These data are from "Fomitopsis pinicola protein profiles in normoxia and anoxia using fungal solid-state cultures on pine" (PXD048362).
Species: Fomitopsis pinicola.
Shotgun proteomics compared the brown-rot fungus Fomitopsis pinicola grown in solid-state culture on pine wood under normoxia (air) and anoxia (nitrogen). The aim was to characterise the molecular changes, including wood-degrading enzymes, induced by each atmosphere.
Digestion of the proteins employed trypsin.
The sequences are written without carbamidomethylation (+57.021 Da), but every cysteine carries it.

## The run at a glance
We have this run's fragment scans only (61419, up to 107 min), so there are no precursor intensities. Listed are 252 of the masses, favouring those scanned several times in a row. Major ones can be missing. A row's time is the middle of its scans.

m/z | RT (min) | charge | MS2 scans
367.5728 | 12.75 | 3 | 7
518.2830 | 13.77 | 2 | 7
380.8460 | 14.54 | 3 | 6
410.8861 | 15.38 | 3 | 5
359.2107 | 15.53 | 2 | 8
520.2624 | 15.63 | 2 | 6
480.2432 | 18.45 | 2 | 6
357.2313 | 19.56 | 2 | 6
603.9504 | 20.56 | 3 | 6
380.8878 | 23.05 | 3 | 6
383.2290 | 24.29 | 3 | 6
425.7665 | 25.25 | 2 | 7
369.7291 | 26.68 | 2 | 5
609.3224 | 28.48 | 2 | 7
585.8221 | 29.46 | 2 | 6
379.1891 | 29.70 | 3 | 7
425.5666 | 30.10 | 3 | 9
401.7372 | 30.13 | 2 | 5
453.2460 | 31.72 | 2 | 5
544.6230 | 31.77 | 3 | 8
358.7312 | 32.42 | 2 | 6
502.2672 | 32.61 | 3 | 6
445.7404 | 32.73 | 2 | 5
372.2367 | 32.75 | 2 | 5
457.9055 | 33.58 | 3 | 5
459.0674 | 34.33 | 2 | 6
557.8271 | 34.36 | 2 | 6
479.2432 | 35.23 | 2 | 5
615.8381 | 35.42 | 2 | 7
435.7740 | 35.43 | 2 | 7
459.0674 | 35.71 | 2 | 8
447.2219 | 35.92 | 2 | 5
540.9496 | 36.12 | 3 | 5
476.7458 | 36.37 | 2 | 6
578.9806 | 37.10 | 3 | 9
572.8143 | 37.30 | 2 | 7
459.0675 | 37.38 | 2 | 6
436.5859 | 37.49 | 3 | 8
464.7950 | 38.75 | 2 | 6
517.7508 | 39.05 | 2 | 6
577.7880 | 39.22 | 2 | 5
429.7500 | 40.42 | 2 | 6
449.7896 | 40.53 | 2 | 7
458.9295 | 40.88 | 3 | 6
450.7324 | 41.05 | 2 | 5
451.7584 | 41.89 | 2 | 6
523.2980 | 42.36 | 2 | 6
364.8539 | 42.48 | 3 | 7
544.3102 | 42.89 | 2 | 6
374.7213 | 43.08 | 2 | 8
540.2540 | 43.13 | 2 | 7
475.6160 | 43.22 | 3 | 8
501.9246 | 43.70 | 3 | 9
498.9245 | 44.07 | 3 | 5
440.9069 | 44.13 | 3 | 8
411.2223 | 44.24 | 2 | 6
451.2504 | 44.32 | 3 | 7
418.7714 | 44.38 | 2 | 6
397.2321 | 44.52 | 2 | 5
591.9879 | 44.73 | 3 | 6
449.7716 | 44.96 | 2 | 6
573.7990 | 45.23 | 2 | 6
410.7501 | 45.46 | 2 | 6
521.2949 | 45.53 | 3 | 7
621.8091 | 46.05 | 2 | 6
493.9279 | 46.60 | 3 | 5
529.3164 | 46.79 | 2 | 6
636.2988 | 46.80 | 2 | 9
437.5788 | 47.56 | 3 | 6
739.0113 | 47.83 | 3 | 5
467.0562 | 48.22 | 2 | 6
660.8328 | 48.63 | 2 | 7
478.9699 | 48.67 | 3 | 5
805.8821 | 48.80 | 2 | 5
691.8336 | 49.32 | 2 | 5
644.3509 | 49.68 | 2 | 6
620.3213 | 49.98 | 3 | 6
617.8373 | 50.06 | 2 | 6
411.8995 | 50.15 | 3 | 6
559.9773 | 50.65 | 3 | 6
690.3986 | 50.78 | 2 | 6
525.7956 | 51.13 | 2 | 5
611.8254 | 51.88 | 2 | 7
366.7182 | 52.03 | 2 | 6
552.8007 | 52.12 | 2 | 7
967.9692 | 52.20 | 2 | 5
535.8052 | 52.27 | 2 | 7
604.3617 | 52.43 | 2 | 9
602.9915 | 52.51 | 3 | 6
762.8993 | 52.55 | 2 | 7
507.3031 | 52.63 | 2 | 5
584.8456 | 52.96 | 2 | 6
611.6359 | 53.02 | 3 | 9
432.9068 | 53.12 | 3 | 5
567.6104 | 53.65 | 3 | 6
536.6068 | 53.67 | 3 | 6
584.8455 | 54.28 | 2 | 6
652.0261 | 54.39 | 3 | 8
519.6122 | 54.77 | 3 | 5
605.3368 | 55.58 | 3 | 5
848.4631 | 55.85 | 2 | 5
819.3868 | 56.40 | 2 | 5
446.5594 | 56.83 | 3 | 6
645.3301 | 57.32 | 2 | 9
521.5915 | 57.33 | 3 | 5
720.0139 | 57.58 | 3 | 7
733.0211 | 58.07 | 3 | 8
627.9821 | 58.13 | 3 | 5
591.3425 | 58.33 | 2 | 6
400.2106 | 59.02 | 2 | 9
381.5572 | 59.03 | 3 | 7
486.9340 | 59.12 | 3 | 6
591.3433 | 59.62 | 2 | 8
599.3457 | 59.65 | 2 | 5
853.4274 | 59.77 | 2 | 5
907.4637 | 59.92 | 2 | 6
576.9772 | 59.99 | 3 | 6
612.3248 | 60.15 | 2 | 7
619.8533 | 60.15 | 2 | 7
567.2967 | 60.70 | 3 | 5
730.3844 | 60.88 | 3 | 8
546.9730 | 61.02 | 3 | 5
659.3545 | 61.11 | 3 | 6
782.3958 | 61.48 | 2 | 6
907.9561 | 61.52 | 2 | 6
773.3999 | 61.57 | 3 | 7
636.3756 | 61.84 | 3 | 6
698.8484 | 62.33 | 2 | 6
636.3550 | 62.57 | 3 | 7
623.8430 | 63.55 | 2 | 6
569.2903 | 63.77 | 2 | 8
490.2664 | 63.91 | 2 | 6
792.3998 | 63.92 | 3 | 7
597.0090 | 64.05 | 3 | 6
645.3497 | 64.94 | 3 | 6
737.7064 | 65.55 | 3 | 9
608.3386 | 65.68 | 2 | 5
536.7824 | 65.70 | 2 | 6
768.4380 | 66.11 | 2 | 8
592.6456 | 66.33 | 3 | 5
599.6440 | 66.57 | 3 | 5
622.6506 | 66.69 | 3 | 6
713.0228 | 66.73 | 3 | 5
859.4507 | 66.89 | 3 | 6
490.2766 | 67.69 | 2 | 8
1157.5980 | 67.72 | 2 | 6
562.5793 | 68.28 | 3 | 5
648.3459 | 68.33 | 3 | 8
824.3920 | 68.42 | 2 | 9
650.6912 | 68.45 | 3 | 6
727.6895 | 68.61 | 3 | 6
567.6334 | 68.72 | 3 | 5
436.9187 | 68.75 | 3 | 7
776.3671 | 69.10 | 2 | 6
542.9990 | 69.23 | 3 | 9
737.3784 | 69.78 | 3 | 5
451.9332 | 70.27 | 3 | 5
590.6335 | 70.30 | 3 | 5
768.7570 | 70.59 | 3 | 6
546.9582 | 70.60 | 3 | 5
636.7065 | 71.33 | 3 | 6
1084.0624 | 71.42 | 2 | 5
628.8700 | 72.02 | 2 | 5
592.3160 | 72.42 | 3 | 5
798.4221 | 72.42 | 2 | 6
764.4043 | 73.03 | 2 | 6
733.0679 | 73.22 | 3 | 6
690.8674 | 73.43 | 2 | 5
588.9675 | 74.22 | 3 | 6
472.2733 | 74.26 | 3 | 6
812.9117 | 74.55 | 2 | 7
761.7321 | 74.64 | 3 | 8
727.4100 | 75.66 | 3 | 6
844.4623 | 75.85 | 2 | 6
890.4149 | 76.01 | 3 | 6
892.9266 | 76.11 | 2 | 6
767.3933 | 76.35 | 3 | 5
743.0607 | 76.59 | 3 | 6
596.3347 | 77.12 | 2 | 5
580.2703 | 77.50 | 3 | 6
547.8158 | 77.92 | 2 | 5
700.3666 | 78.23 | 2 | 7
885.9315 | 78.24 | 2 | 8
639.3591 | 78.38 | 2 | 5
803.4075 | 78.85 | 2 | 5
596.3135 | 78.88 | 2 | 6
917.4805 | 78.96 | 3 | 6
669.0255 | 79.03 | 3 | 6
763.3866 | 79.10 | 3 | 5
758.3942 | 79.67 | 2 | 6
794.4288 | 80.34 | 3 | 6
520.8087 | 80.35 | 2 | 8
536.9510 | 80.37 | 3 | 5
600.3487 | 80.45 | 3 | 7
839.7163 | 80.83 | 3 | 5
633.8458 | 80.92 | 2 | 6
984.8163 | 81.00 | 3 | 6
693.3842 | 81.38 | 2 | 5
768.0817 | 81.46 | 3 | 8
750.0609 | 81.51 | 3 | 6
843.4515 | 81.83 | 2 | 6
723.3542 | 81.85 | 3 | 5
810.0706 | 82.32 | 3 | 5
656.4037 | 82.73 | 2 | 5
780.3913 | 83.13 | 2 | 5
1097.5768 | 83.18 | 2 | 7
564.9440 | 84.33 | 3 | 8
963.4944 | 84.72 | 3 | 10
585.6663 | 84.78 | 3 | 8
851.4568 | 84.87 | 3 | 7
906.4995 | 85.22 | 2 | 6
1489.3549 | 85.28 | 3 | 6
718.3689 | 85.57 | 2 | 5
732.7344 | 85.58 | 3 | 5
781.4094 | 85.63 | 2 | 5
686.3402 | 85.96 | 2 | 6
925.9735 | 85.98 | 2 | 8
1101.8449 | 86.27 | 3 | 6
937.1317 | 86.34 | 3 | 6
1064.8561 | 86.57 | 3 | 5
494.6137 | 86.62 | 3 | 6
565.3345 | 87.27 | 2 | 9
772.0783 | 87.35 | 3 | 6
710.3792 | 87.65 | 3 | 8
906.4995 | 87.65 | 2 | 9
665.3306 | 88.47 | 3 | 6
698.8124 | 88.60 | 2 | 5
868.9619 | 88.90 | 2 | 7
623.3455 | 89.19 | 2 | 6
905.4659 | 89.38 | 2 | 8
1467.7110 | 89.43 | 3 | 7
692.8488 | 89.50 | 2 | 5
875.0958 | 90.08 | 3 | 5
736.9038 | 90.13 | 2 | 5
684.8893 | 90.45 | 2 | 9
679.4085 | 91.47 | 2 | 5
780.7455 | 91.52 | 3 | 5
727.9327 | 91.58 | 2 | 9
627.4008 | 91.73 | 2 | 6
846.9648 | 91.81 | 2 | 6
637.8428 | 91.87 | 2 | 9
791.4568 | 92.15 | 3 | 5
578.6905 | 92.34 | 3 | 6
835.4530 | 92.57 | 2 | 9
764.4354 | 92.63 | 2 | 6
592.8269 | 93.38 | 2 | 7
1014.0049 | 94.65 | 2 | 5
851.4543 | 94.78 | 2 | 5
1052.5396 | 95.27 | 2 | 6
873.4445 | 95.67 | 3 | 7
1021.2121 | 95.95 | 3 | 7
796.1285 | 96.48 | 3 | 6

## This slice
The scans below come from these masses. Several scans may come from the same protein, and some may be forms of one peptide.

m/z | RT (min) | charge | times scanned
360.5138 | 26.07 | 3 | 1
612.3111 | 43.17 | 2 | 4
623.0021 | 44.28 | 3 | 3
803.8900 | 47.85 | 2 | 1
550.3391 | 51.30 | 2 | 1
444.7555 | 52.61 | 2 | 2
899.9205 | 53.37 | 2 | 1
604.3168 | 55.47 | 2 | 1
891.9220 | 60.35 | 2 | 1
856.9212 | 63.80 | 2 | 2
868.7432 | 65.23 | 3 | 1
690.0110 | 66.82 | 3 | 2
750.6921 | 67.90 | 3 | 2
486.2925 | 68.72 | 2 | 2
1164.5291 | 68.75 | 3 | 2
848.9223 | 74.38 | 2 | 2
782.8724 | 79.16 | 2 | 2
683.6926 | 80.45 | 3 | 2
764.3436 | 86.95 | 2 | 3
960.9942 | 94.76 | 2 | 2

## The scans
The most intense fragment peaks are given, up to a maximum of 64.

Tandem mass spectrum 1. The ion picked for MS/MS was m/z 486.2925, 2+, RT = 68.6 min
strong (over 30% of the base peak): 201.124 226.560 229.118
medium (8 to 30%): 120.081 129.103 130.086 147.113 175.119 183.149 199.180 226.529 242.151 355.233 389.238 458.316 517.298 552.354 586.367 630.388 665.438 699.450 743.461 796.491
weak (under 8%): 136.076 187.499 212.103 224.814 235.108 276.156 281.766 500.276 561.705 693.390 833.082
Peak assignments: y1-H2O = 129.103, y1-NH3 = 130.086, y1 = 147.113, a2 = 201.124, b2 = 229.118, int IQ = 242.151, y2 = 276.156, int LIQ = 355.233, y3 = 389.238, y4-NH3 = 500.276, y4 = 517.298, y5 = 630.388, y6 = 743.461
Putative peptide: DLLIQLEK [almost certain, 99%]
Protein: leucine--tRNA ligase (FOMPIDRAFT_1054942, S8EYC5, Fomitopsis schrenkii)

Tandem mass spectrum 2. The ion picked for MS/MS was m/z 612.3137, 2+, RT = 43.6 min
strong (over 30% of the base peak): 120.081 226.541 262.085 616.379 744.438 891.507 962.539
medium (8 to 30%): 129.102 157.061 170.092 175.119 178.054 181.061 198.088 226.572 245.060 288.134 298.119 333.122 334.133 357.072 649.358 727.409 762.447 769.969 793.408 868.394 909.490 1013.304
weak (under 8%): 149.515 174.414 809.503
Peak assignments: immonium F = 120.081, y1 = 175.119, b2-CH4SO = 198.088, b2-NH3 = 245.060, b2 = 262.085, b3 = 333.122, y6 = 616.379, y7-NH3 = 727.409, y7 = 744.438, y8 = 891.507, y9 = 962.539
Putative peptide: NM(+15.99)AFQGITAVR [almost certain, 99%]
Protein: leucine--tRNA ligase (FOMPIDRAFT_1054942, S8EYC5, Fomitopsis schrenkii)

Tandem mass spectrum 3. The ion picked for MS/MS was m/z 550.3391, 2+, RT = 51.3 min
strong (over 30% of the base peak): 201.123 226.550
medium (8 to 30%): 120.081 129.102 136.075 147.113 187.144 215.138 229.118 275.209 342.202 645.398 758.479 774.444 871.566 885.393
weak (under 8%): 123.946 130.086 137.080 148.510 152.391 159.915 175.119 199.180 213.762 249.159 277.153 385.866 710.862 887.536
Compared with scan 1, this peptide measures about 128.09 Da heavier. The peaks in common include that scan's b2 and y1. Shifted by that mass: that scan's y4 to 645.398 (y5 here), y5 to 758.479 (y6 here), y6 to 871.566 (y7 here).
Peak assignments: y1-H2O = 129.102, y1-NH3 = 130.086, y1 = 147.113, a2 = 201.123, b2 = 229.118, y2 = 275.209, b3 = 342.202, y5 = 645.398, y6 = 758.479, y7 = 871.566
Putative peptide: DLLIQLEKK [almost certain, 99%]
Protein: leucine--tRNA ligase (FOMPIDRAFT_1054942, S8EYC5, Fomitopsis schrenkii)

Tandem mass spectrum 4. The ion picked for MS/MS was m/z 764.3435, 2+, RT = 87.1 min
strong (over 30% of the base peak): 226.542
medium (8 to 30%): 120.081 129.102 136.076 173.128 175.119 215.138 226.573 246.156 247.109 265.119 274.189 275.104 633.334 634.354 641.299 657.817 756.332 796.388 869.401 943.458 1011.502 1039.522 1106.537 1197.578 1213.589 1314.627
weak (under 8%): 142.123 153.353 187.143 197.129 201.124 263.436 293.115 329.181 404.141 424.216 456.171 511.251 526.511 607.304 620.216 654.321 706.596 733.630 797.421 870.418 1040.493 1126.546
Peak assignments: immonium F = 120.081, immonium Y = 136.076, y1 = 175.119, a2 = 265.119, y2 = 274.189, b2-H2O = 275.104, b2 = 293.115, b3-H2O = 404.141, y5 = 633.334, y6 = 796.388, y7 = 943.458, y8 = 1106.537
Putative peptide: EYEYFYPFDVR [almost certain, 99%]
Protein: leucine--tRNA ligase (FOMPIDRAFT_1054942, S8EYC5, Fomitopsis schrenkii)

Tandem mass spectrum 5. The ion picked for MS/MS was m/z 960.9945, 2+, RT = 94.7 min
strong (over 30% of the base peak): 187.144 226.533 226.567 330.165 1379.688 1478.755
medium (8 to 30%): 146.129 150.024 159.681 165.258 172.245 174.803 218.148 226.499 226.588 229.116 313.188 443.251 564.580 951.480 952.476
Peak assignments: a2 = 187.144, y2 = 218.148, b3 = 330.165, b4 = 443.251, y9 = 951.480, prec-NH3 2+ = 952.476, y13 = 1379.688, y14 = 1478.755
Putative peptide: TLDLVDAEIFTADEAVAK [highly likely, 90%]
Protein: leucine--tRNA ligase (FOMPIDRAFT_1054942, S8EYC5, Fomitopsis schrenkii)

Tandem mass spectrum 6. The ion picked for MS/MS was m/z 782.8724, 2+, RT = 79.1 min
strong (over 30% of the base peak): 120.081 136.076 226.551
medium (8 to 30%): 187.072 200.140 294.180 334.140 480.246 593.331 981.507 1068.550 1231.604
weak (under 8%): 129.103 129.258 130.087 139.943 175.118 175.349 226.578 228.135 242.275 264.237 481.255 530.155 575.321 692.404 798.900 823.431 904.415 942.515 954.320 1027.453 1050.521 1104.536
Peak assignments: immonium F = 120.081, y1-H2O = 129.103, y1-NH3 = 130.087, immonium Y = 136.076, b2 = 187.072, y2 = 294.180, b3 = 334.140, y4 = 480.246, y5-H2O = 575.321, y5 = 593.331, y6 = 692.404, y7 = 823.431, y9 = 981.507, y10-H2O = 1050.521, y10 = 1068.550, y11 = 1231.604
Putative peptide: EGFYSGTMVIGEFK [almost certain, 99%]
Protein: leucine--tRNA ligase (FOMPIDRAFT_1054942, S8EYC5, Fomitopsis schrenkii)

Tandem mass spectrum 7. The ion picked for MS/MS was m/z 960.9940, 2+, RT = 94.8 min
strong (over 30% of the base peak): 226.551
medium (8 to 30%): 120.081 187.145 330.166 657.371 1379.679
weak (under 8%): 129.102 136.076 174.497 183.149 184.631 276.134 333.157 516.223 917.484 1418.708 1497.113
Peak assignments: immonium F = 120.081, y1-H2O = 129.102, a2 = 187.145, b3 = 330.166, y13 = 1379.679
Putative peptide: TLDLVDAEIFTADEAVAK [about even, 60%] or anything else [about even, 40%]
Protein: leucine--tRNA ligase (FOMPIDRAFT_1054942, S8EYC5, Fomitopsis schrenkii), if the peptide is right

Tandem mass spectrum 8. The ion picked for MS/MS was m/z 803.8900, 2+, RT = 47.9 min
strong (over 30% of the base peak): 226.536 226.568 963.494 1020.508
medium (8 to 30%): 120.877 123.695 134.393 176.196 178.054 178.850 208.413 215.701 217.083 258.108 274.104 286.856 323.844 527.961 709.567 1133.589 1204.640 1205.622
Peak assignments: b2 = 217.083, int GEA = 258.108, b3 = 274.104, y8 = 963.494, y9 = 1020.508, y10 = 1133.589, y11 = 1204.640
Putative peptide: SEGEALGPQEYTGIR [highly likely, 90%]
Protein: leucine--tRNA ligase (FOMPIDRAFT_1054942, S8EYC5, Fomitopsis schrenkii)

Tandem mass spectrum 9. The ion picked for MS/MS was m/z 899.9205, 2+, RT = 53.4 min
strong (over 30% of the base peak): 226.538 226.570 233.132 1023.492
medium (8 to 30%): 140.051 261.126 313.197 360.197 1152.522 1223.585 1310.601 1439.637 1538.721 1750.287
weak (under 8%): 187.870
Peak assignments: a2 = 233.132, b2 = 261.126, b3 = 360.197, y9 = 1023.492, y10 = 1152.522, y11 = 1223.585, y12 = 1310.601, y13 = 1439.637, y14 = 1538.721
Putative peptide: M(+15.99)IVESAEPGSPAFEYR [highly likely, 90%]
Protein: leucine--tRNA ligase (FOMPIDRAFT_1054942, S8EYC5, Fomitopsis schrenkii)

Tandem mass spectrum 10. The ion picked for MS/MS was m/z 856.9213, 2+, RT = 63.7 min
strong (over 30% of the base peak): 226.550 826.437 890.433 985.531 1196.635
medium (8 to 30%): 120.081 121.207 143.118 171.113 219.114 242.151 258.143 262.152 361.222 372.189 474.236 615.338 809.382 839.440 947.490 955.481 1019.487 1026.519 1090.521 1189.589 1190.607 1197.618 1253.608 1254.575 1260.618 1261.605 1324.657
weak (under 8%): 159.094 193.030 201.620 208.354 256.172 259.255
Peak assignments: immonium F = 120.081, a2 = 143.118, b2 = 171.113, b3 = 242.151, y2 = 262.152, y3 = 361.222, y8 = 890.433, y9 = 1019.487, y10-CH4SO = 1026.519, y10 = 1090.521, y11-CH4SO = 1189.589, y12-CH4SO = 1260.618
Putative peptide: GLAFAYAEPEGM(+15.99)VVSR [highly likely, 90%]
Protein: leucine--tRNA ligase (FOMPIDRAFT_1054942, S8EYC5, Fomitopsis schrenkii)

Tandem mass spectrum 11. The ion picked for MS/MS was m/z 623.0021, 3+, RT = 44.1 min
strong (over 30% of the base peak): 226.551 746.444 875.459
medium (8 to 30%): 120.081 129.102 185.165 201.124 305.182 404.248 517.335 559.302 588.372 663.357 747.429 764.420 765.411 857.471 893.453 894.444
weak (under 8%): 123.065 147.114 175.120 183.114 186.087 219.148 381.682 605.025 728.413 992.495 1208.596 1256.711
Peak assignments: y1-H2O = 129.102, y1 = 147.114, b2 = 186.087, y3 = 305.182, y4 = 404.248, y5 = 517.335, y6 = 588.372, b6 = 663.357, y8 = 746.444, y9-H2O = 857.471, b8 = 893.453
Putative peptide: GQVHQLTEVEGTALVGTK [almost certain, 99%]
Protein: leucine--tRNA ligase (FOMPIDRAFT_1054942, S8EYC5, Fomitopsis schrenkii)

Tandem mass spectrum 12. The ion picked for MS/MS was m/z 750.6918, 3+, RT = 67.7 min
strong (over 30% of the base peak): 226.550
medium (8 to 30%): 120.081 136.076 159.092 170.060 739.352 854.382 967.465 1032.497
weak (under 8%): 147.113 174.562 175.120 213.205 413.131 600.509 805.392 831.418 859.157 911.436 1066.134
Peak assignments: immonium Y = 136.076, immonium W = 159.092, y1 = 175.120, y6 = 739.352, y7 = 854.382, y8 = 967.465, y18 2+ = 1032.497
Putative peptide: WPESRPTDQSVLDAAQYMR [highly likely, 90%]
Protein: leucine--tRNA ligase (FOMPIDRAFT_1054942, S8EYC5, Fomitopsis schrenkii)

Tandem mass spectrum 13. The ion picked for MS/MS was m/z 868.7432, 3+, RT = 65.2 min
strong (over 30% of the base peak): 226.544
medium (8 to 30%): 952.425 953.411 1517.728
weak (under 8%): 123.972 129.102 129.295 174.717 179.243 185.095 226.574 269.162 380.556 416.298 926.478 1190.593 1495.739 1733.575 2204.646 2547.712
Peak assignments: y1-H2O = 129.102, y3 = 416.298, y7 = 926.478, y16 2+ = 952.425, y9 = 1190.593
Putative peptide: GTGVVTSVPSDSPDDYTTYMDLRK [about even, 60%] or anything else [about even, 40%]
Protein: leucine--tRNA ligase (FOMPIDRAFT_1054942, S8EYC5, Fomitopsis schrenkii), if the peptide is right

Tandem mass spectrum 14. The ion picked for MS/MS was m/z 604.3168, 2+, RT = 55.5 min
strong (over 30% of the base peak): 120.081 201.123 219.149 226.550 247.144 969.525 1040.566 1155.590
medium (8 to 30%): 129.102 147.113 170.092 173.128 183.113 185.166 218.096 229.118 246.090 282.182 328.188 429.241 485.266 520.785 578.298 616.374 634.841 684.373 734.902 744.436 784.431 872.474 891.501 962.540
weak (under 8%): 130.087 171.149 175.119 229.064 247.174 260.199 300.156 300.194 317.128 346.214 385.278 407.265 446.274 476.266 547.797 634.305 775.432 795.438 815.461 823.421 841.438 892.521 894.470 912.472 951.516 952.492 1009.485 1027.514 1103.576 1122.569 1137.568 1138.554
Relative to scan 2, this peptide measures about 15.99 Da lighter. Recurring here: scan 2's y1, y6, y7, y8 and y9. Moved by the same mass: that scan's b2 to 246.090, b3 to 317.128.
Peak assignments: immonium F = 120.081, y1 = 175.119, a2 = 218.096, b2-NH3 = 229.064, b2 = 246.090, b3 = 317.128, y4-NH3 = 429.241, y4 = 446.274, y6 = 616.374, y7 = 744.436, y8 = 891.501, y9 = 962.540
Putative peptide: NMAFQGITAVR [almost certain, 99%]
Protein: leucine--tRNA ligase (FOMPIDRAFT_1054942, S8EYC5, Fomitopsis schrenkii)

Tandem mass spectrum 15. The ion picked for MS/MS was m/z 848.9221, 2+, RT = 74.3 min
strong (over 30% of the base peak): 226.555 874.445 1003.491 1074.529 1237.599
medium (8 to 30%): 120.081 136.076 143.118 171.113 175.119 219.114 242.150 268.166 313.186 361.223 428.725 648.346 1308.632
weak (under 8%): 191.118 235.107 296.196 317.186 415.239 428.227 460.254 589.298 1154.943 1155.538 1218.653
Relative to scan 10, the neutral mass is about 16.00 Da lighter. Shared peaks include scan 10's b2, b3 and y3. Moved by the same mass: that scan's y8 to 874.445, y9 to 1003.491, y10 to 1074.529.
Peak assignments: immonium F = 120.081, immonium Y = 136.076, a2 = 143.118, b2 = 171.113, y1 = 175.119, int AF-CO = 191.118, int AF = 219.114, int AY = 235.107, b3 = 242.150, y3 = 361.223, y8-H2O 2+ = 428.725, b5 = 460.254, y6 = 648.346, y8 = 874.445, y9 = 1003.491, y10 = 1074.529, y11 = 1237.599, y12 = 1308.632
Putative peptide: GLAFAYAEPEGMVVSR [almost certain, 99%]
Protein: leucine--tRNA ligase (FOMPIDRAFT_1054942, S8EYC5, Fomitopsis schrenkii)

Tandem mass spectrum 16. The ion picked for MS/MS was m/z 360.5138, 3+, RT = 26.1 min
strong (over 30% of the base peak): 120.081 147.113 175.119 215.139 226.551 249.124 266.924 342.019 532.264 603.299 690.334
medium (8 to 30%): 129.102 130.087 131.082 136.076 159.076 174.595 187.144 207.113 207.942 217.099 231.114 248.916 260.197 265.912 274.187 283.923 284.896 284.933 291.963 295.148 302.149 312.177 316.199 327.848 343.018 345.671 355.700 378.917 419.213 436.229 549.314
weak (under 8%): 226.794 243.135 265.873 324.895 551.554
Peak assignments: immonium F = 120.081, immonium Y = 136.076, y1 = 175.119, a2 = 215.139, b2 = 243.135, y2-NH3 = 295.148, y5 2+ = 302.149, y2 = 312.177, y6 2+ = 345.671, y4 = 532.264, y5 = 603.299, y6 = 690.334
Putative peptide: IEFSAGYHR [almost certain, 99%]
Protein: leucine--tRNA ligase (FOMPIDRAFT_1054942, S8EYC5, Fomitopsis schrenkii)

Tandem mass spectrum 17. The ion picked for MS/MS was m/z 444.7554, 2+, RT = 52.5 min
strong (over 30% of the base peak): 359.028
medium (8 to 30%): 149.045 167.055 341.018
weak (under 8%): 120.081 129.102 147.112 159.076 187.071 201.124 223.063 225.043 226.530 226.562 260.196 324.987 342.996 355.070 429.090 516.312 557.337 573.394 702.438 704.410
Peak assignments: y1-H2O = 129.102, y1 = 147.112, a2 = 159.076, b2 = 187.071, y2 = 260.196, y5 = 573.394, y6 = 702.438
Putative peptide: DAELSLIK [highly likely, 90%]
Protein: leucine--tRNA ligase (FOMPIDRAFT_1054942, S8EYC5, Fomitopsis schrenkii)

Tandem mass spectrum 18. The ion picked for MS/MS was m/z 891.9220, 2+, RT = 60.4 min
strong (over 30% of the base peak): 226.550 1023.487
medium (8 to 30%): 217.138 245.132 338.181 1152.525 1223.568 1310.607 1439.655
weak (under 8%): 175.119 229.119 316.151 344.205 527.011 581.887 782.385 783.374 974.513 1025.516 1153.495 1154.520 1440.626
Compared with scan 9, this peptide measures about 16.00 Da lighter. Shared peaks include that scan's y9, y10, y11, y12 and y13. Moved by the same mass: that scan's b2 to 245.132, b3 to 344.205.
Peak assignments: y1 = 175.119, a2 = 217.138, int VE = 229.119, b2 = 245.132, int VES = 316.151, y2 = 338.181, b3 = 344.205, y6 = 782.385, y9 = 1023.487, y10 = 1152.525, y11 = 1223.568, y12 = 1310.607, y13 = 1439.655
Putative peptide: MIVESAEPGSPAFEYR [almost certain, 99%]
Protein: leucine--tRNA ligase (FOMPIDRAFT_1054942, S8EYC5, Fomitopsis schrenkii)

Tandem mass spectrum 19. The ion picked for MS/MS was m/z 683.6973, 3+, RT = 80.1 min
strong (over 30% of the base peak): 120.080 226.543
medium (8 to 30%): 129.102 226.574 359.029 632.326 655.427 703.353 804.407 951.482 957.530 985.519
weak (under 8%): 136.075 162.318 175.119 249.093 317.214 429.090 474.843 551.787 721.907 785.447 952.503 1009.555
Peak assignments: immonium F = 120.080, y1-H2O = 129.102, y3 = 317.214, y6 = 632.326, y7 = 703.353, b7 = 785.447, y8 = 804.407, y9 = 951.482, a9 = 957.530, b9 = 985.519
Putative peptide: KTLDLVDAEIFTADEAVAK [highly likely, 90%]
Protein: leucine--tRNA ligase (FOMPIDRAFT_1054942, S8EYC5, Fomitopsis schrenkii)

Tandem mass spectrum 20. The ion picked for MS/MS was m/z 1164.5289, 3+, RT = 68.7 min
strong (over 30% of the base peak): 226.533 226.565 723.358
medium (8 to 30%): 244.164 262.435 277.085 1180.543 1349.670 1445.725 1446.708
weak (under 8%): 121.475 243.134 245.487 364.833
Peak assignments: b2 = 243.134, y2 = 244.164, y15 2+ = 723.358, y15 = 1445.725
Putative peptide: EIEM(+15.99)FGSDFSGFKPEAEEPPAGSVTETSSSTPK [about even, 60%] or anything else [about even, 40%]
Protein: leucine--tRNA ligase (FOMPIDRAFT_1054942, S8EYC5, Fomitopsis schrenkii), if the peptide is right

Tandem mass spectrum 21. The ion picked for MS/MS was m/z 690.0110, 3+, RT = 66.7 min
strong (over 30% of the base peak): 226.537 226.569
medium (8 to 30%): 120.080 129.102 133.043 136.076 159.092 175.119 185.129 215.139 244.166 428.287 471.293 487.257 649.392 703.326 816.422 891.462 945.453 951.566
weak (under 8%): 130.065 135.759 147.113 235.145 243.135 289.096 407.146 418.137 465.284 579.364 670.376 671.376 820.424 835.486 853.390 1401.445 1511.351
Peak assignments: y1-H2O = 129.102, immonium C(cam) = 133.043, y1 = 147.113, immonium W = 159.092, y2 = 244.166, int CQE = 418.137, b4 = 465.284, y4 = 487.257, y6 = 703.326, b7 = 835.486, y8 = 945.453
Putative peptide: LHTLIAWCQEITDDQPK [almost certain, 99%]
Protein: leucine--tRNA ligase (FOMPIDRAFT_1054942, S8EYC5, Fomitopsis schrenkii)

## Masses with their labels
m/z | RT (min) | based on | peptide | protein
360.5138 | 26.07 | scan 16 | IEFSAGYHR | leucine--tRNA ligase (S8EYC5)
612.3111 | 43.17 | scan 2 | NM(+15.99)AFQGITAVR | leucine--tRNA ligase (S8EYC5)
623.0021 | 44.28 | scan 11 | GQVHQLTEVEGTALVGTK | leucine--tRNA ligase (S8EYC5)
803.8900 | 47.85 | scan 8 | SEGEALGPQEYTGIR | leucine--tRNA ligase (S8EYC5)
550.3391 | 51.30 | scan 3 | DLLIQLEKK | leucine--tRNA ligase (S8EYC5)
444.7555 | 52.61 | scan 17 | DAELSLIK | leucine--tRNA ligase (S8EYC5)
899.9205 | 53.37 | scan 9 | M(+15.99)IVESAEPGSPAFEYR | leucine--tRNA ligase (S8EYC5)
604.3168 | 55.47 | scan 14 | NMAFQGITAVR | leucine--tRNA ligase (S8EYC5)
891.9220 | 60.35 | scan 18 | MIVESAEPGSPAFEYR | leucine--tRNA ligase (S8EYC5)
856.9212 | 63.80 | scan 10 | GLAFAYAEPEGM(+15.99)VVSR | leucine--tRNA ligase (S8EYC5)
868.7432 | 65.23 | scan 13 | GTGVVTSVPSDSPDDYTTYMDLRK (uncertain) | leucine--tRNA ligase (S8EYC5), if the peptide is right
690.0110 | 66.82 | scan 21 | LHTLIAWCQEITDDQPK | leucine--tRNA ligase (S8EYC5)
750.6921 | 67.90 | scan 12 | WPESRPTDQSVLDAAQYMR | leucine--tRNA ligase (S8EYC5)
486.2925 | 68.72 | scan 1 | DLLIQLEK | leucine--tRNA ligase (S8EYC5)
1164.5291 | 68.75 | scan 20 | EIEM(+15.99)FGSDFSGFKPEAEEPPAGSVTETSSSTPK (uncertain) | leucine--tRNA ligase (S8EYC5), if the peptide is right
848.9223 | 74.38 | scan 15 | GLAFAYAEPEGMVVSR | leucine--tRNA ligase (S8EYC5)
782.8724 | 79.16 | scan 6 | EGFYSGTMVIGEFK | leucine--tRNA ligase (S8EYC5)
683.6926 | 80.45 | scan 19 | KTLDLVDAEIFTADEAVAK | leucine--tRNA ligase (S8EYC5)
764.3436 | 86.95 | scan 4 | EYEYFYPFDVR | leucine--tRNA ligase (S8EYC5)
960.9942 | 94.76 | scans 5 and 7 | TLDLVDAEIFTADEAVAK | leucine--tRNA ligase (S8EYC5)

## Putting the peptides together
- Scans 1, 2, 3, 4, 5, 6, 8, 9, 10, 11, 12, 14, 15, 16, 17, 18, 19 and 21: 15 peptides of leucine--tRNA ligase (FOMPIDRAFT_1054942, S8EYC5, Fomitopsis schrenkii). These scans cover residues 16-24, 84-92, 270-284, 353-381, 486-499, 518-533, 676-686, 780-796, 899-917, 925-932, 1043-1061 and 1066-1081 of its 1083 residues. Scans 7, 13 and 20 may belong here too.